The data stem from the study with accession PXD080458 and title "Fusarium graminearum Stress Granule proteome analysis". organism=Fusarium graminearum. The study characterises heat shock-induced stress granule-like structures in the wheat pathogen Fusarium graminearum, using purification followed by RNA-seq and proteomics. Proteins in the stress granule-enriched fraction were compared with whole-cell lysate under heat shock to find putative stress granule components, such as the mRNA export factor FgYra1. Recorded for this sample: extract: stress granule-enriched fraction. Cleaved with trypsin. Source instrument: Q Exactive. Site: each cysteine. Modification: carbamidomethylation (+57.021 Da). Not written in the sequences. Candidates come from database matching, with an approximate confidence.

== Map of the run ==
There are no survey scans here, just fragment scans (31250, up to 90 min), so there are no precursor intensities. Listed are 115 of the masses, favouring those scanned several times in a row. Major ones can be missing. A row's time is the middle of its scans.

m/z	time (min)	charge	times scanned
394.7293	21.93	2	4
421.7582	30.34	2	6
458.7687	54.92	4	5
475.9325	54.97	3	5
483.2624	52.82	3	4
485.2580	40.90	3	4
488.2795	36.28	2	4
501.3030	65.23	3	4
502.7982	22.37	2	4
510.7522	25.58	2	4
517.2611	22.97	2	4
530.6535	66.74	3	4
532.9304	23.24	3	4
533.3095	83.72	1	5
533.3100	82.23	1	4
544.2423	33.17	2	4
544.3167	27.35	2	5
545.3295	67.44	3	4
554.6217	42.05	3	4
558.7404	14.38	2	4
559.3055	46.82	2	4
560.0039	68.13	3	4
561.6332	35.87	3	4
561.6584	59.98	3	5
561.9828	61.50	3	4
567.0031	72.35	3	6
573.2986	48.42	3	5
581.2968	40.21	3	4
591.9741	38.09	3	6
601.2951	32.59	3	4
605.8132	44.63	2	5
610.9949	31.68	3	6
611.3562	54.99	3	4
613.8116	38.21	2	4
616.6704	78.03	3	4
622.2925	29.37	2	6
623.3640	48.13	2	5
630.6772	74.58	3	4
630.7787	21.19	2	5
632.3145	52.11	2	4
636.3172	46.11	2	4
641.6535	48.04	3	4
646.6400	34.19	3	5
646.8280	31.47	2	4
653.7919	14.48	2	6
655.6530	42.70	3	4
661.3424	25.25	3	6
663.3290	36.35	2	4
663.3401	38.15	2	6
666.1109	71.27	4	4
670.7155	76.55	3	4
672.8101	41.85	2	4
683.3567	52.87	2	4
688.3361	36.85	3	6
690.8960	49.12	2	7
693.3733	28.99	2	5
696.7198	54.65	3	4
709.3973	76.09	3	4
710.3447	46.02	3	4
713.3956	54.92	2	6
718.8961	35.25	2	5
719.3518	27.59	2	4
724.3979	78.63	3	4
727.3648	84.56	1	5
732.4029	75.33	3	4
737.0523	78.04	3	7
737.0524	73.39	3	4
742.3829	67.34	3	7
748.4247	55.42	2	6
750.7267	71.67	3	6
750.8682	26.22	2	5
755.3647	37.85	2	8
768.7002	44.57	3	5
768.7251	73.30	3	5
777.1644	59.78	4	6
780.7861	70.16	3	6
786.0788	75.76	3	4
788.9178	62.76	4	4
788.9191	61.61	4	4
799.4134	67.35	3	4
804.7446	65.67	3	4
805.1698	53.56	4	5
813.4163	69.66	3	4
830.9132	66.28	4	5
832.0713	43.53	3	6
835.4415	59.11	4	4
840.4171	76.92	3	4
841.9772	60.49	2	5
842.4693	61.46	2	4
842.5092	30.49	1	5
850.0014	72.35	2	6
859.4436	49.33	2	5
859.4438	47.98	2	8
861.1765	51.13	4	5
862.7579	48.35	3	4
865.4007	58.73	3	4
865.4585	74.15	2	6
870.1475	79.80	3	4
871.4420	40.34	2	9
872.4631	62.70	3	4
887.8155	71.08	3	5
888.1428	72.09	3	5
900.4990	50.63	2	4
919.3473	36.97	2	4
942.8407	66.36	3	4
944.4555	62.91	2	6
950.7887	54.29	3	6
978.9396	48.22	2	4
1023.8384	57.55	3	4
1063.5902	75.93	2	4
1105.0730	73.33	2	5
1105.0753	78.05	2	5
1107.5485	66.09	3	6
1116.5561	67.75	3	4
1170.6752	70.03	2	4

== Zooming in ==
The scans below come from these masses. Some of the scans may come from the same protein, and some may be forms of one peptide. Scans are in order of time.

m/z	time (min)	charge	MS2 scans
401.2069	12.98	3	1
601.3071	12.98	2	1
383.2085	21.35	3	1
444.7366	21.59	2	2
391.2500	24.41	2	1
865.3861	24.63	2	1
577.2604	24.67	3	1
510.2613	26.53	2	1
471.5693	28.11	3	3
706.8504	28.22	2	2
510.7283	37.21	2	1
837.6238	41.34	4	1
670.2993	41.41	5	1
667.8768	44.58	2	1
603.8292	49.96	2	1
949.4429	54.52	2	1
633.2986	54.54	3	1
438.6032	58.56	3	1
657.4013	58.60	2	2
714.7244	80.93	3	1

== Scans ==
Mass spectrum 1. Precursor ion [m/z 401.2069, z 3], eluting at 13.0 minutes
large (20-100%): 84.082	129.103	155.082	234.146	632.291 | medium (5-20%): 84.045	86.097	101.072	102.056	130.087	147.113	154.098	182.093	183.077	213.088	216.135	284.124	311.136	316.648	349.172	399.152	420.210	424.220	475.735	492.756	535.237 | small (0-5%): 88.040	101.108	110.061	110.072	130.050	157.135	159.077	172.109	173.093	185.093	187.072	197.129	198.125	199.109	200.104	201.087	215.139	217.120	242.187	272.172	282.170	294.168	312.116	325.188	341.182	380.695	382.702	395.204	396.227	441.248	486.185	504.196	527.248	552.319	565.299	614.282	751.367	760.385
Call: QAELKPDADSK (confidence 99%)
What each peak is:
84.045,imm. E-H2O
84.082,imm. K-NH3
86.097,imm. L/I
88.040,imm. D
101.072,a1
101.108,imm. K
102.056,imm. E
129.103,y1-H2O
130.087,y1-NH3
147.113,y1
159.077,int DA-CO
172.109,a2
173.093,int AE-CO
182.093,b2-H2O
183.077,b2-NH3
185.093,int PD-CO
187.072,int DA
200.104,b2
201.087,int AE
213.088,int PD
216.135,y2-H2O
217.120,y2-NH3
234.146,y2
242.187,int LK
284.124,int PDA
311.136,b3-H2O
312.116,b3-NH3
316.648,y6++
325.188,b6-H2O++
341.182,int KPD
349.172,y3
380.695,y7++
382.702,b7-H2O++
395.204,p-H2O+++
399.152,int PDAD
420.210,y4
424.220,b4-H2O
475.735,b9-H2O++
486.185,int PDADS
492.756,y9-H2O++
535.237,y5
552.319,b5-H2O
614.282,y6-H2O
632.291,y6
760.385,y7

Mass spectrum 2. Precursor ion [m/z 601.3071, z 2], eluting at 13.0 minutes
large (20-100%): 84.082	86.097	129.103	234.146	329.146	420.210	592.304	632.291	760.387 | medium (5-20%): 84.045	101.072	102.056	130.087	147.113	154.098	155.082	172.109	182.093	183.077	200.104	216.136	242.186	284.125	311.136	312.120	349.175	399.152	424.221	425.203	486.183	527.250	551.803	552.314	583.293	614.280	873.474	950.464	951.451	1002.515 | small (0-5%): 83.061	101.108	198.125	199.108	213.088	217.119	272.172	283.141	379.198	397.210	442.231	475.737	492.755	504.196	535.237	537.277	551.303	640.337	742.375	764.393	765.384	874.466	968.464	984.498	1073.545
Same neutral mass as scan 1, in a different charge state and at about the same time. Recurring here: that scan's b2, y1, y2, y3, y4, y5, y6 and y7.
Call: QAELKPDADSK (confidence 99%)
What each peak is:
84.045,imm. E-H2O
84.082,imm. K-NH3
86.097,imm. L/I
101.072,a1
101.108,imm. K
102.056,imm. E
129.103,y1-H2O
130.087,y1-NH3
147.113,y1
172.109,a2
182.093,b2-H2O
183.077,b2-NH3
200.104,b2
213.088,int PD
216.136,y2-H2O
217.119,y2-NH3
234.146,y2
242.186,int LK
284.125,int PDA
311.136,b3-H2O
312.120,b3-NH3
329.146,b3
349.175,y3
399.152,int PDAD
420.210,y4
424.221,b4-H2O
425.203,b4-NH3
442.231,b4
475.737,b9-H2O++
486.183,int PDADS
492.755,y9-H2O++
535.237,y5
537.277,y10++
552.314,b5-H2O
592.304,p-H2O++
614.280,y6-H2O
632.291,y6
742.375,y7-H2O
760.387,y7
764.393,b7-H2O
765.384,b7-NH3
873.474,y8
950.464,b9-H2O
951.451,b9-NH3
968.464,b9
984.498,y9-H2O
1002.515,y9
1073.545,y10

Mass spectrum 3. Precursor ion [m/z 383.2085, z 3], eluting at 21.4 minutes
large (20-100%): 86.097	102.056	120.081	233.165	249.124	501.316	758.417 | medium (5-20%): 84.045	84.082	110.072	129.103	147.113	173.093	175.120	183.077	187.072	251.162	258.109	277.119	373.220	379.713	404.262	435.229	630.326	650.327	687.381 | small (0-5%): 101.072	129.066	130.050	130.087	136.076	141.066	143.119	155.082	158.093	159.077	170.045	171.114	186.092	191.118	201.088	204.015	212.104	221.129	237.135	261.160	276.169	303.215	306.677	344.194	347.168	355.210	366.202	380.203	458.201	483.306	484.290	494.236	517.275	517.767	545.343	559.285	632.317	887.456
Call: LFEAGEPTRK (confidence 99%)
What each peak is:
84.045,imm. E-H2O
84.082,imm. K-NH3
86.097,imm. L/I
101.072,int AG-CO
102.056,imm. E
120.081,imm. F
129.066,int AG
129.103,y1-H2O
130.087,y1-NH3
147.113,y1
159.077,int GE-CO
173.093,int EA-CO
183.077,int EA-H2O
187.072,int GE
201.088,int EA
233.165,a2
249.124,int FE-CO
251.162,y4++
258.109,int EAG
261.160,b2
277.119,int FE
303.215,y2
306.677,y5-H2O++
344.194,y6++
355.210,int PTR
379.713,y7++
404.262,y3
435.229,y8-H2O++
483.306,y4-H2O
484.290,y4-NH3
501.316,y4
517.767,y9++
687.381,y6
758.417,y7
887.456,y8

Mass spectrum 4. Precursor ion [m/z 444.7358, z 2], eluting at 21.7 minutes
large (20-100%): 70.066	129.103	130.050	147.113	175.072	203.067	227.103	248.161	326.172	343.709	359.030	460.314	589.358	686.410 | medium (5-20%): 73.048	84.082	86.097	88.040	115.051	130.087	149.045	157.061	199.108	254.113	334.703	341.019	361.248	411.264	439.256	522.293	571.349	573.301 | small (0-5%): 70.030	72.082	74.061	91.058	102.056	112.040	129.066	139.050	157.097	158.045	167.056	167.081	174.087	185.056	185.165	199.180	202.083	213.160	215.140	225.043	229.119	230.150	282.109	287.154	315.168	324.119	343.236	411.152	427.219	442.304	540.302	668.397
Call: DSPEVLTK (confidence 99%)
What each peak is:
70.066,imm. P
72.082,imm. V
74.061,imm. T
84.082,imm. K-NH3
86.097,imm. L/I
88.040,a1
102.056,imm. E
129.103,y1-H2O
130.087,y1-NH3
147.113,y1
175.072,a2
185.056,b2-H2O
185.165,int VL-CO
199.108,int PE-CO
203.067,b2
213.160,int VL
215.140,int LT
227.103,int PE
229.119,int EV
230.150,y2-H2O
248.161,y2
282.109,b3-H2O
326.172,int PEV
334.703,y6-H2O++
343.236,y3-H2O
343.709,y6++
361.248,y3
411.152,b4-H2O
439.256,int PEVL
442.304,y4-H2O
460.314,y4
540.302,int PEVLT
571.349,y5-H2O
589.358,y5
668.397,y6-H2O
686.410,y6

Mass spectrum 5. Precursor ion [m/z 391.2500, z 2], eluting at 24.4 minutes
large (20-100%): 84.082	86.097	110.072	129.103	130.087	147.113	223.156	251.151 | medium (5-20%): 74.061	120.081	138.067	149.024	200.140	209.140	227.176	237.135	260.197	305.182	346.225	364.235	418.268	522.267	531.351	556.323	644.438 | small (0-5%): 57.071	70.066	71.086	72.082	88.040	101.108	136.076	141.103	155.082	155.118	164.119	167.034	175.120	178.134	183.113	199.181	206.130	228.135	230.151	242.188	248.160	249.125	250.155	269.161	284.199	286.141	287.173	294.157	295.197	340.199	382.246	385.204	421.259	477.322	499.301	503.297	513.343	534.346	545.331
Call: HLLLGTK (confidence 99%)
What each peak is:
74.061,imm. T
84.082,imm. K-NH3
86.097,imm. L/I
101.108,imm. K
110.072,imm. H
129.103,y1-H2O
130.087,y1-NH3
147.113,y1
199.181,int LL-CO
223.156,a2
227.176,int LL
230.151,y2-H2O
248.160,y2
251.151,b2
284.199,int LLG
287.173,y3-H2O
305.182,y3
346.225,b3-H2O
364.235,b3
382.246,p-H2O++
418.268,y4
477.322,b4
513.343,y5-H2O
531.351,y5
534.346,b5
644.438,y6

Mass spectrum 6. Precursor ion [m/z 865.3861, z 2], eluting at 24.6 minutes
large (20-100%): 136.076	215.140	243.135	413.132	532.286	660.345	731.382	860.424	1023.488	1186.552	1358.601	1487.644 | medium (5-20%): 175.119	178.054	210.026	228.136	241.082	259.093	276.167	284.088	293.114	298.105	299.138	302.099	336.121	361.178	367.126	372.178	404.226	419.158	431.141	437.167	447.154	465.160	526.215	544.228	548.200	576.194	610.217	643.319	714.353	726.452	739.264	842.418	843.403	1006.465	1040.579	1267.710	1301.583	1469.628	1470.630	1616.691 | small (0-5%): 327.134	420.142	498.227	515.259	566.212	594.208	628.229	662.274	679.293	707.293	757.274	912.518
Call: IEEGDYYEAQQQTR (confidence 99%)
What each peak is:
136.076,imm. Y
175.119,y1
215.140,a2
241.082,int EE-H2O
243.135,b2
259.093,int EE
276.167,y2
284.088,int EGD-H2O
293.114,int YE
299.138,int YY-CO
302.099,int EGD
327.134,int YY
336.121,int GDY
372.178,b3
404.226,y3
431.141,int EEGD
465.160,int EGDY
515.259,y4-NH3
526.215,b5-H2O
532.286,y4
544.228,b5
643.319,y5-NH3
660.345,y5
679.293,a6
707.293,b6
714.353,y6-NH3
731.382,y6
842.418,y7-H2O
843.403,y7-NH3
860.424,y7
1006.465,y8-NH3
1023.488,y8
1186.552,y9
1301.583,y10
1358.601,y11
1469.628,y12-H2O
1470.630,y12-NH3
1487.644,y12
1616.691,y13

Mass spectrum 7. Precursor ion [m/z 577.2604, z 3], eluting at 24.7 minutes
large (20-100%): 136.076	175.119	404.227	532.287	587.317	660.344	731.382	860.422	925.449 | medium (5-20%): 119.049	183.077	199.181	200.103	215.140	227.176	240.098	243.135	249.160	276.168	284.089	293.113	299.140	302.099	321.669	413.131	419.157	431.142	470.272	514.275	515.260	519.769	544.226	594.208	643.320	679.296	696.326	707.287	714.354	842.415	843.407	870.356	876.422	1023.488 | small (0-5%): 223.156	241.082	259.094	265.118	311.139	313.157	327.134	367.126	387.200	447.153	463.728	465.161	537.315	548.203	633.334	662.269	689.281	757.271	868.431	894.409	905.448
The same neutral mass as scan 6, at another charge and at about the same time. Shared peaks include that scan's y1, y2, y3, y4, y5, y6, y7 and y8.
Call: IEEGDYYEAQQQTR (confidence 99%)
What each peak is:
136.076,imm. Y
175.119,y1
200.103,int AQ
215.140,a2
241.082,int EE-H2O
243.135,b2
259.094,int EE
265.118,int YE-CO
276.168,y2
284.089,int EGD-H2O
293.113,int YE
299.140,int YY-CO
302.099,int EGD
321.669,y5-H2O++
327.134,int YY
387.200,y3-NH3
404.227,y3
431.142,int EEGD
465.161,int EGDY
514.275,y4-H2O
515.260,y4-NH3
532.287,y4
544.226,b5
643.320,y5-NH3
660.344,y5
679.296,a6
689.281,b6-H2O
707.287,b6
714.354,y6-NH3
731.382,y6
842.415,y7-H2O
843.407,y7-NH3
860.422,y7
870.356,b7
1023.488,y8

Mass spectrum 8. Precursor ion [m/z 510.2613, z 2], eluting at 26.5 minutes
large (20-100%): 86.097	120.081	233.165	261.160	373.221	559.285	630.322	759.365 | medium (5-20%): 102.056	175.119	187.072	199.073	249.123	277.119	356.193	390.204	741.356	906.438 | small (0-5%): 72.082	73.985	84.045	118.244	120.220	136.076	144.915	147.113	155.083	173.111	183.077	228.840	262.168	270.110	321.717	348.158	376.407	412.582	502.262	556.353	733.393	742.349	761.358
Relative to scan 3, the neutral mass is about 128.10 Da lighter. The peaks in common include scan 3's b2. Moved by the same mass: scan 3's y2 to 175.119 (y1 here), y4 to 373.221 (y3 here), y6 to 559.285 (y5 here), y7 to 630.322 (y6 here), y8 to 759.365 (y7 here).
Call: LFEAGEPTR (confidence 99%)
What each peak is:
84.045,imm. E-H2O
86.097,imm. L/I
102.056,imm. E
120.081,imm. F
175.119,y1
187.072,int GE
233.165,a2
249.123,int FE-CO
261.160,b2
277.119,int FE
348.158,int FEA
356.193,y3-NH3
373.221,y3
390.204,b3
502.262,y4
559.285,y5
630.322,y6
741.356,y7-H2O
759.365,y7
906.438,y8

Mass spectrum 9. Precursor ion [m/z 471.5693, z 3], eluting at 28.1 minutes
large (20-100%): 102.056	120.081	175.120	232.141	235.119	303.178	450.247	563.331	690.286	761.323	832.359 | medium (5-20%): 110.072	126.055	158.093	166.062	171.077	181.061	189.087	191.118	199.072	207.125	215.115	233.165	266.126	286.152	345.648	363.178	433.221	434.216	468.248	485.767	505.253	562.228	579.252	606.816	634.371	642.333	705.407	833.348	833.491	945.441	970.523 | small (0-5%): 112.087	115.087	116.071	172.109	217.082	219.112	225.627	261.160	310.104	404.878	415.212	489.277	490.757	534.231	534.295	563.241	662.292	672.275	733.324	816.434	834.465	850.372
Call: ESEPHQAALFAGR (confidence 99%)
What each peak is:
102.056,a1
110.072,imm. H
112.087,imm. R-NH3
120.081,imm. F
158.093,y1-NH3
175.120,y1
189.087,a2
191.118,int FA-CO
199.072,b2-H2O
207.125,int PH-CO
215.115,y2-NH3
217.082,b2
219.112,int FA
225.627,y4++
232.141,y2
233.165,int LF-CO
235.119,int PH
261.160,int LF
266.126,int HQ
286.152,y3-NH3
303.178,y3
345.648,b6-H2O++
363.178,int PHQ
433.221,y4-NH3
434.216,int PHQA
450.247,y4
485.767,y9++
505.253,int PHQAA
534.295,y10++
562.228,b5-H2O
563.331,y5
634.371,y6
642.333,y12++
690.286,b6-H2O
705.407,y7
761.323,b7-H2O
816.434,y8-NH3
832.359,b8-H2O
833.348,b8-NH3
850.372,b8
945.441,b9-H2O
970.523,y9

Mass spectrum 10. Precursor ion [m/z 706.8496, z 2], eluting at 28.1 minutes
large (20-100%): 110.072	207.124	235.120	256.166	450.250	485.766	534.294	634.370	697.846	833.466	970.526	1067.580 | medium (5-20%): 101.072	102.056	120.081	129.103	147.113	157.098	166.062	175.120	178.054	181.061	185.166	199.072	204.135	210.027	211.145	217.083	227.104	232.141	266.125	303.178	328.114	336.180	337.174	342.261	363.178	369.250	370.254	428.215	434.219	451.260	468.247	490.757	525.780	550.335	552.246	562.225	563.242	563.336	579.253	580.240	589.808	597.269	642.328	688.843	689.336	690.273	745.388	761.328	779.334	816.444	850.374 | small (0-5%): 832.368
Same neutral mass as scan 9, at another charge and at about the same time. Shared peaks include scan 9's y3, y4, y5, y6, y9, y9++, y10++ and y12++.
Call: ESEPHQAALFAGR (confidence 99%)
What each peak is:
101.072,imm. Q
102.056,a1
110.072,imm. H
120.081,imm. F
175.120,y1
199.072,b2-H2O
207.124,int PH-CO
217.083,b2
227.104,int EP
232.141,y2
235.120,int PH
256.166,int AAL
266.125,int HQ
303.178,y3
328.114,b3-H2O
363.178,int PHQ
434.219,int PHQA
450.250,y4
485.766,y9++
525.780,y10-NH3++
534.294,y10++
552.246,a5
562.225,b5-H2O
563.336,y5
580.240,b5
589.808,y11-H2O++
634.370,y6
642.328,y12++
697.846,p-H2O++
761.328,b7-H2O
779.334,b7
816.444,y8-NH3
832.368,b8-H2O
833.466,y8
850.374,b8
970.526,y9
1067.580,y10

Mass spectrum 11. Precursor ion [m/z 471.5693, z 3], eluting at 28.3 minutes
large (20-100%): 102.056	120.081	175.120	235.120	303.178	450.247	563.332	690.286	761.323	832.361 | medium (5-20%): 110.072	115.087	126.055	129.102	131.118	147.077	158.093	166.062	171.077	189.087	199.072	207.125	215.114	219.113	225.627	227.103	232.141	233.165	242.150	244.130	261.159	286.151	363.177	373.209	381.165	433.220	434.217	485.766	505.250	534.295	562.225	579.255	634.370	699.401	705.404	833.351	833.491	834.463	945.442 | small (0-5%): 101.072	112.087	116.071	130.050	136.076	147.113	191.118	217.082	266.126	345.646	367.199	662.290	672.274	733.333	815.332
Same precursor as scan 9 and at about the same time. Recurring here: scan 9's y3, y4, y4++, y5, y6, y7, y9++ and y10++.
Call: ESEPHQAALFAGR (confidence 99%)
What each peak is:
101.072,imm. Q
102.056,a1
110.072,imm. H
112.087,imm. R-NH3
120.081,imm. F
158.093,y1-NH3
175.120,y1
189.087,a2
191.118,int FA-CO
199.072,b2-H2O
207.125,int PH-CO
215.114,y2-NH3
217.082,b2
219.113,int FA
225.627,y4++
227.103,int EP
232.141,y2
233.165,int LF-CO
235.120,int PH
261.159,int LF
266.126,int HQ
286.151,y3-NH3
303.178,y3
345.646,b6-H2O++
363.177,int PHQ
381.165,b7-H2O++
433.220,y4-NH3
434.217,int PHQA
450.247,y4
485.766,y9++
505.250,int PHQAA
534.295,y10++
562.225,b5-H2O
563.332,y5
634.370,y6
690.286,b6-H2O
705.404,y7
761.323,b7-H2O
832.361,b8-H2O
833.351,b8-NH3
945.442,b9-H2O

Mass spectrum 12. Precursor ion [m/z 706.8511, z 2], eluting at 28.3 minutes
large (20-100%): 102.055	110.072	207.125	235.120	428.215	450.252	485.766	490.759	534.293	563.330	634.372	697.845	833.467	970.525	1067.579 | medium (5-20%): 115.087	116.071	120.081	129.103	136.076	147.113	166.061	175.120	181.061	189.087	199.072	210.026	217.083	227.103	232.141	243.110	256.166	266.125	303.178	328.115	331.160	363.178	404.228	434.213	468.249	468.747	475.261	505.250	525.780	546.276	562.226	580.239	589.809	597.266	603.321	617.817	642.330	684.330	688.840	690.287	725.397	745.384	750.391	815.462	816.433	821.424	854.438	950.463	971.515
The same neutral mass as scan 9, at another charge and at about the same time. Shared peaks include scan 9's y3, y4, y5, y6, y9, y9++, y10++ and y12++.
Call: ESEPHQAALFAGR (confidence 99%)
What each peak is:
102.055,a1
110.072,imm. H
120.081,imm. F
175.120,y1
189.087,a2
199.072,b2-H2O
207.125,int PH-CO
217.083,b2
227.103,int EP
232.141,y2
235.120,int PH
256.166,int AAL
266.125,int HQ
303.178,y3
328.115,b3-H2O
363.178,int PHQ
450.252,y4
485.766,y9++
505.250,int PHQAA
525.780,y10-NH3++
534.293,y10++
562.226,b5-H2O
563.330,y5
580.239,b5
589.809,y11-H2O++
634.372,y6
642.330,y12++
690.287,b6-H2O
697.845,p-H2O++
816.433,y8-NH3
833.467,y8
970.525,y9
1067.579,y10

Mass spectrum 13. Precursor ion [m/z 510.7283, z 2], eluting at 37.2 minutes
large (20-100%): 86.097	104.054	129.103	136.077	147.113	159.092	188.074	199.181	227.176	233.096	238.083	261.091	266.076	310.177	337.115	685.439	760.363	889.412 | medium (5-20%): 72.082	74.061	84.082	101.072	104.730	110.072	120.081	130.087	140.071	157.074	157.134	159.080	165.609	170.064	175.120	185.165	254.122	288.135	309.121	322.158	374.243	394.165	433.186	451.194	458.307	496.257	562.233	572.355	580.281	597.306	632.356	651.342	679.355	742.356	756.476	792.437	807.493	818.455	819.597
Call: MEYTWYK (confidence 99%)
What each peak is:
74.061,imm. T
84.082,imm. K-NH3
104.054,imm. M
129.103,y1-H2O
130.087,y1-NH3
136.077,imm. Y
147.113,y1
159.092,imm. W
233.096,a2
261.091,b2
310.177,y2
394.165,int EYT
496.257,y3
580.281,y4-NH3
597.306,y4
742.356,y5-H2O
760.363,y5
889.412,y6

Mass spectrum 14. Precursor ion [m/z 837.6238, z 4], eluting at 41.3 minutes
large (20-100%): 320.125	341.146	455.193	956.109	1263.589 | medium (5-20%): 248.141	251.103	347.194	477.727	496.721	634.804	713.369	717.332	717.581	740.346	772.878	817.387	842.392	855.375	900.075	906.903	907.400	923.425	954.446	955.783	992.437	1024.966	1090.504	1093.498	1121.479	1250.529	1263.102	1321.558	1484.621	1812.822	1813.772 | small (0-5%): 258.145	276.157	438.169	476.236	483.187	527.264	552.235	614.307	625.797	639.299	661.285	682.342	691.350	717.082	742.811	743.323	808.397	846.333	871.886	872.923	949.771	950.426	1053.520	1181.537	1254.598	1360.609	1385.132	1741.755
Call: FGDYPAGDPELHHVAGSLYAEEHDTYEAEK (confidence 99%)
What each peak is:
258.145,y2-H2O
276.157,y2
320.125,b3
341.146,int PAGD
347.194,y3
455.193,a4
476.236,y4
483.187,b4
496.721,y8++
552.235,y9-H2O++
614.307,int PELHH
639.299,y5
661.285,y11++
740.346,y6
742.811,y12++
842.392,y22+++
855.375,y7
906.903,y16++
907.400,y16++ iso1
923.425,y25+++
955.783,y26+++
956.109,y26+++ iso1
992.437,y8
1024.966,y18++
1093.498,y19++
1121.479,y9
1250.529,y10
1321.558,y11
1484.621,y12
1741.755,y15

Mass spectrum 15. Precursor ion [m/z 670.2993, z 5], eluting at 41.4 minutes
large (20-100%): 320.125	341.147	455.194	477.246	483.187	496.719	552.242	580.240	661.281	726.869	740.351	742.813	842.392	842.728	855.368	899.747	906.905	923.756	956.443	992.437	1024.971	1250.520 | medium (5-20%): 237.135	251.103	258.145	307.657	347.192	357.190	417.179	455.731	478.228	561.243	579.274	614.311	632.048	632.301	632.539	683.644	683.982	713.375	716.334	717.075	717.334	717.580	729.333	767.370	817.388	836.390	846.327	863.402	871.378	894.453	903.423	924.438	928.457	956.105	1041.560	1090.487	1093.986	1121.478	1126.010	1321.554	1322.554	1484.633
The same neutral mass as scan 14, in a different charge state and at about the same time. Shared peaks include that scan's y10, y11, y11++, y12, y12++, y16++, y18++ and y22+++.
Call: FGDYPAGDPELHHVAGSLYAEEHDTYEAEK (confidence 99%)
What each peak is:
237.135,int HV
258.145,y2-H2O
320.125,b3
341.147,int PAGD
347.192,y3
455.194,a4
477.246,int PELH
483.187,b4
496.719,y8++
552.242,y9-H2O++
561.243,y9++
580.240,b5
661.281,y11++
683.644,y18+++
683.982,y18+++ iso1
713.375,int PELHHV
729.333,y19+++
740.351,y6
742.813,y12++
842.392,y22+++
842.728,y22+++ iso1
855.368,y7
871.378,y15++
899.747,y24+++
906.905,y16++
956.443,y17++
992.437,y8
1024.971,y18++
1121.478,y9
1250.520,y10
1321.554,y11
1322.554,y11 iso1
1484.633,y12

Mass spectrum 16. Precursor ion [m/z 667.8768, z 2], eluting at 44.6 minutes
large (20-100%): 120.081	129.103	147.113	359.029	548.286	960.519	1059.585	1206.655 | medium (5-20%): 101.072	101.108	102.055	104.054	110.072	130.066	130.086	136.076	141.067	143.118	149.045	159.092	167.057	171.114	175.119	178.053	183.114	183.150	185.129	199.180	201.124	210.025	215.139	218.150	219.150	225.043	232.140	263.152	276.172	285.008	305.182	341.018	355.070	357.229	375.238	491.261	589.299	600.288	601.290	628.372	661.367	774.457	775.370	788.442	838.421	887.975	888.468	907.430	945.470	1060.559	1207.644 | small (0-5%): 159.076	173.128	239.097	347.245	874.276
Call: KFVGEIIGWSAK (confidence 99%)
What each peak is:
101.108,a1
102.055,imm. E
120.081,imm. F
129.103,y1-H2O
130.086,y1-NH3
147.113,y1
159.092,imm. W
201.124,y2-NH3
218.150,y2
276.172,b2
305.182,y3
347.245,a3
357.229,b3-H2O
375.238,b3
491.261,y4
548.286,y5
661.367,y6
774.457,y7
960.519,y9
1059.585,y10
1206.655,y11

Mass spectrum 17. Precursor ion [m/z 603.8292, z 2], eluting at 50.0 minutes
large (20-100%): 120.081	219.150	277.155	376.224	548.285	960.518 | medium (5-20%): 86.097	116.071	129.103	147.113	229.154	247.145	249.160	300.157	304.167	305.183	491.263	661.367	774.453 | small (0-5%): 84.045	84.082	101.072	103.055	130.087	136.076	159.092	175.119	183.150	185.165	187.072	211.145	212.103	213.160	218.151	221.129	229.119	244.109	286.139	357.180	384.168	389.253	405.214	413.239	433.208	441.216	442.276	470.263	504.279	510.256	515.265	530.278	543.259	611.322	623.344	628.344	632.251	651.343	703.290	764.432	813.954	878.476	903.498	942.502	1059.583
Relative to scan 16, the neutral mass is about 128.10 Da lighter. The peaks in common include scan 16's y2, y3, y4, y5, y6, y7, y9 and y10. Shifted by that mass: scan 16's b3 to 247.145 (b2 here).
Call: FVGEIIGWSAK (confidence 99%)
What each peak is:
84.045,imm. E-H2O
84.082,imm. K-NH3
86.097,imm. L/I
120.081,imm. F
129.103,y1-H2O
130.087,y1-NH3
147.113,y1
159.092,imm. W
187.072,int GE
218.151,y2
219.150,a2
244.109,int GW
247.145,b2
286.139,int VGE
300.157,int GEI
304.167,b3
305.183,y3
405.214,a4
413.239,int GEII
433.208,b4
491.263,y4
530.278,y5-H2O
548.285,y5
661.367,y6
774.453,y7
903.498,y8
942.502,y9-H2O
960.518,y9
1059.583,y10

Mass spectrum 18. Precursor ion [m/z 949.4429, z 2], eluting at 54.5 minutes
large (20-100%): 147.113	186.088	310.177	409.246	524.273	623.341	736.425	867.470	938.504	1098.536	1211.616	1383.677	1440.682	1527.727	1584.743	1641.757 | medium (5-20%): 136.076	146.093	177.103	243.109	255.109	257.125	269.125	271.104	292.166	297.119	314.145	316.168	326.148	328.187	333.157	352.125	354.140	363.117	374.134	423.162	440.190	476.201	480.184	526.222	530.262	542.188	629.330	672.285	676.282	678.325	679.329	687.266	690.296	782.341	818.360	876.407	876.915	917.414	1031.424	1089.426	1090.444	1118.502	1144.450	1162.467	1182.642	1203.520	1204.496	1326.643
Call: AGQGGSGGDLCAMLVDVYK (confidence 99%)
What each peak is:
136.076,imm. Y
147.113,y1
186.088,int GQ
243.109,int GQG
257.125,b3
292.166,y2-H2O
297.119,b4-NH3
310.177,y2
314.145,b4
316.168,int AML
328.187,int LVD
354.140,b5-NH3
363.117,int CAM
409.246,y3
440.190,b6-H2O
476.201,int LCAM
524.273,y4
623.341,y5
687.266,b9
736.425,y6
782.341,b10-H2O
867.470,y7
876.407,y17-H2O++
876.915,y17-H2O++ iso1
938.504,y8
1031.424,b12
1098.536,y9
1144.450,b13-H2O
1162.467,b13
1211.616,y10
1326.643,y11
1383.677,y12
1440.682,y13
1527.727,y14
1584.743,y15
1641.757,y16

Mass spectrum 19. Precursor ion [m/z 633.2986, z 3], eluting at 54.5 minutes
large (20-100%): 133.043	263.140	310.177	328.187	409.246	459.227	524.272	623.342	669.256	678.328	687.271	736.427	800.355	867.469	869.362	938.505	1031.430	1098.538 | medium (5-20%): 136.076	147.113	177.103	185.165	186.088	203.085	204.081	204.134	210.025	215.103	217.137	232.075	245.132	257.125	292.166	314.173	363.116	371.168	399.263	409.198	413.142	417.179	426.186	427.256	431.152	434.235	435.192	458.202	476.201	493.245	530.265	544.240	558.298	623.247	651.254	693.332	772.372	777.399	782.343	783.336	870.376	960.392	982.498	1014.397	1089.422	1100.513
Same neutral mass as scan 18, in a different charge state and at about the same time. The peaks in common include that scan's y2, y3, y4, y5, y6, y7, y8 and y9.
Call: AGQGGSGGDLCAMLVDVYK (confidence 99%)
What each peak is:
133.043,imm. C(cam)
136.076,imm. Y
147.113,y1
186.088,int GQ
203.085,int AM
204.081,int CA-CO
215.103,int VD
217.137,int ML-CO
232.075,int CA
245.132,int ML
257.125,b3
263.140,int VY
292.166,y2-H2O
310.177,y2
314.173,int VDV
328.187,int LVD
363.116,int CAM
371.168,b5
409.246,y3
427.256,int LVDV
434.235,y7++
458.202,b6
459.227,int MLVD
476.201,int LCAM
524.272,y4
623.342,y5
669.256,b9-H2O
687.271,b9
736.427,y6
782.343,b10-H2O
783.336,b10-NH3
800.355,b10
867.469,y7
938.505,y8
960.392,b11
1014.397,b12-NH3
1031.430,b12
1098.538,y9

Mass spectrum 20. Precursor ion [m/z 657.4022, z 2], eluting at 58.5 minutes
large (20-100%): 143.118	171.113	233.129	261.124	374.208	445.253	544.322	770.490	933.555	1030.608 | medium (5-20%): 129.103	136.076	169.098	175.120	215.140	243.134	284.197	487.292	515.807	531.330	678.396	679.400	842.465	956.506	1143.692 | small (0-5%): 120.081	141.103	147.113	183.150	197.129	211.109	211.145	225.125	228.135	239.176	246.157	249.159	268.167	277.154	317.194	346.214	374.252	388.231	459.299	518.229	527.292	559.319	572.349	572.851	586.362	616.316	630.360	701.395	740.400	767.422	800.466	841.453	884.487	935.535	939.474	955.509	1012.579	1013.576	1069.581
Call: AVLPYLLVGNVR (confidence 99%)
What each peak is:
136.076,imm. Y
143.118,a2
171.113,b2
175.120,y1
183.150,int LP-CO
211.145,int LP
233.129,int PY-CO
249.159,int YL-CO
261.124,int PY
277.154,int YL
284.197,b3
374.208,int LPY
388.231,y3
445.253,y4
487.292,int LPYL
515.807,y9++
527.292,y5-NH3
572.349,y10++
572.851,y10++ iso1
586.362,int PYLLV
770.490,b7
933.555,y8
1013.576,y9-NH3
1030.608,y9
1143.692,y10

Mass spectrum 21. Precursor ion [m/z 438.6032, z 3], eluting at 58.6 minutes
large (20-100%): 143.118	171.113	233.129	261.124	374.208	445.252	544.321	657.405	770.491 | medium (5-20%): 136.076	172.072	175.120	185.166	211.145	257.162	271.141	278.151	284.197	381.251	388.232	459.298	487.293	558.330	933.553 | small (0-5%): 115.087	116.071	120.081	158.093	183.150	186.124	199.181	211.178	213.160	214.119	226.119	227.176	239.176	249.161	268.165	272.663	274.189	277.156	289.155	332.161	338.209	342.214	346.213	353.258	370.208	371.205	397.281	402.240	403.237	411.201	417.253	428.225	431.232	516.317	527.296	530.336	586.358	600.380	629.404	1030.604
The same neutral mass as scan 20, at another charge and at about the same time. The peaks in common include that scan's b2, b3, b7, y1, y3, y4, y8 and y9.
Call: AVLPYLLVGNVR (confidence 99%)
What each peak is:
136.076,imm. Y
143.118,a2
158.093,y1-NH3
171.113,b2
172.072,int GN
175.120,y1
183.150,int LP-CO
185.166,int VL-CO
186.124,int NV-CO
199.181,int LL-CO
211.145,int LP
213.160,int VL
214.119,int NV
227.176,int LL
233.129,int PY-CO
249.161,int YL-CO
257.162,y2-NH3
261.124,int PY
271.141,int VGN
272.663,y5++
274.189,y2
277.156,int YL
284.197,b3
353.258,a4
370.208,int VGNV
371.205,y3-NH3
374.208,int LPY
381.251,b4
388.232,y3
428.225,y4-NH3
445.252,y4
487.293,int LPYL
516.317,a5
527.296,y5-NH3
544.321,b5
586.358,int PYLLV
629.404,a6
657.405,b6
770.491,b7
933.553,y8
1030.604,y9

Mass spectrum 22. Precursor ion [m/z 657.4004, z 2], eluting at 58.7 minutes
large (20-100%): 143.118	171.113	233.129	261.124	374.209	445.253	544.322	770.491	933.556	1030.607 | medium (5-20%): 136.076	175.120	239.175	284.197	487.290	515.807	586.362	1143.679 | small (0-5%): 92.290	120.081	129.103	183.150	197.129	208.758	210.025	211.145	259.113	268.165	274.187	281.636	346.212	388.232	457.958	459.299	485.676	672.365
Same neutral mass as scan 21, at another charge and at about the same time. Recurring here: scan 21's b3, b7, y1, y2, y3, y4, y8 and y9.
Call: AVLPYLLVGNVR (confidence 99%)
What each peak is:
136.076,imm. Y
143.118,a2
171.113,b2
175.120,y1
183.150,int LP-CO
211.145,int LP
233.129,int PY-CO
261.124,int PY
274.187,y2
284.197,b3
374.209,int LPY
388.232,y3
445.253,y4
487.290,int LPYL
515.807,y9++
586.362,int PYLLV
770.491,b7
933.556,y8
1030.607,y9
1143.679,y10

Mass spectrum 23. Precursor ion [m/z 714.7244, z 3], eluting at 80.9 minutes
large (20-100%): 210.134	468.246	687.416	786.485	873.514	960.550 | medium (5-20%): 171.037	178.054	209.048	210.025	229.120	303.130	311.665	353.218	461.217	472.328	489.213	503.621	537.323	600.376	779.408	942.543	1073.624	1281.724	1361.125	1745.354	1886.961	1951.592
Call: TSNWPAAIDILSSVSQALLR (confidence 90%)
What each peak is:
229.120,int ID
303.130,b3
353.218,int PAAI
461.217,a4
468.246,int PAAID
472.328,y4
489.213,b4
537.323,y10++
600.376,y5
687.416,y6
786.485,y7
873.514,y8
942.543,y9-H2O
960.550,y9
1073.624,y10

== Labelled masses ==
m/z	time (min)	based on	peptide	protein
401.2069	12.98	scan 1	QAELKPDADSK	DUF410 domain-containing protein (A0A2H3HJF5)
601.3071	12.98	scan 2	QAELKPDADSK	DUF410 domain-containing protein (A0A2H3HJF5)
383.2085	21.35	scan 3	LFEAGEPTRK	DUF410 domain-containing protein (A0A2H3HJF5)
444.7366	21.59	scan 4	DSPEVLTK	DUF410 domain-containing protein (A0A2H3HJF5)
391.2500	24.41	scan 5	HLLLGTK	DUF410 domain-containing protein (A0A2H3HJF5)
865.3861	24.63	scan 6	IEEGDYYEAQQQTR	DUF410 domain-containing protein (A0A2H3HJF5)
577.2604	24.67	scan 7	IEEGDYYEAQQQTR	DUF410 domain-containing protein (A0A2H3HJF5)
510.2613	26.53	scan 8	LFEAGEPTR	DUF410 domain-containing protein (A0A2H3HJF5)
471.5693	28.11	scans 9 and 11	ESEPHQAALFAGR	DUF410 domain-containing protein (A0A2H3HJF5)
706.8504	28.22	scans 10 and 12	ESEPHQAALFAGR	DUF410 domain-containing protein (A0A2H3HJF5)
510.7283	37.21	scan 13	MEYTWYK	DUF410 domain-containing protein (A0A2H3HJF5)
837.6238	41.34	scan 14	FGDYPAGDPELHHVAGSLYAEEHDTYEAEK	DUF410 domain-containing protein (A0A2H3HJF5)
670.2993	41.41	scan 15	FGDYPAGDPELHHVAGSLYAEEHDTYEAEK	DUF410 domain-containing protein (A0A2H3HJF5)
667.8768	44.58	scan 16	KFVGEIIGWSAK	DUF410 domain-containing protein (A0A2H3HJF5)
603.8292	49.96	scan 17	FVGEIIGWSAK	DUF410 domain-containing protein (A0A2H3HJF5)
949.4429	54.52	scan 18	AGQGGSGGDLCAMLVDVYK	DUF410 domain-containing protein (A0A2H3HJF5)
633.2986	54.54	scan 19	AGQGGSGGDLCAMLVDVYK	DUF410 domain-containing protein (A0A2H3HJF5)
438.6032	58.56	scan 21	AVLPYLLVGNVR	DUF410 domain-containing protein (A0A2H3HJF5)
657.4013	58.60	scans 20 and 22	AVLPYLLVGNVR	DUF410 domain-containing protein (A0A2H3HJF5)
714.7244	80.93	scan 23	TSNWPAAIDILSSVSQALLR	DUF410 domain-containing protein (A0A2H3HJF5)

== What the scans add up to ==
- Scans 1, 2, 3, 4, 5, 6, 7, 8, 9, 10, 11, 12, 13, 14, 15, 16, 17, 18, 19, 20, 21, 22 and 23: 14 peptides of DUF410 domain-containing protein (FUG_LOCUS122042, A0A2H3HJF5, Gibberella zeae). These scans cover residues 16-29, 38-87 and 96-194 of its 329 residues.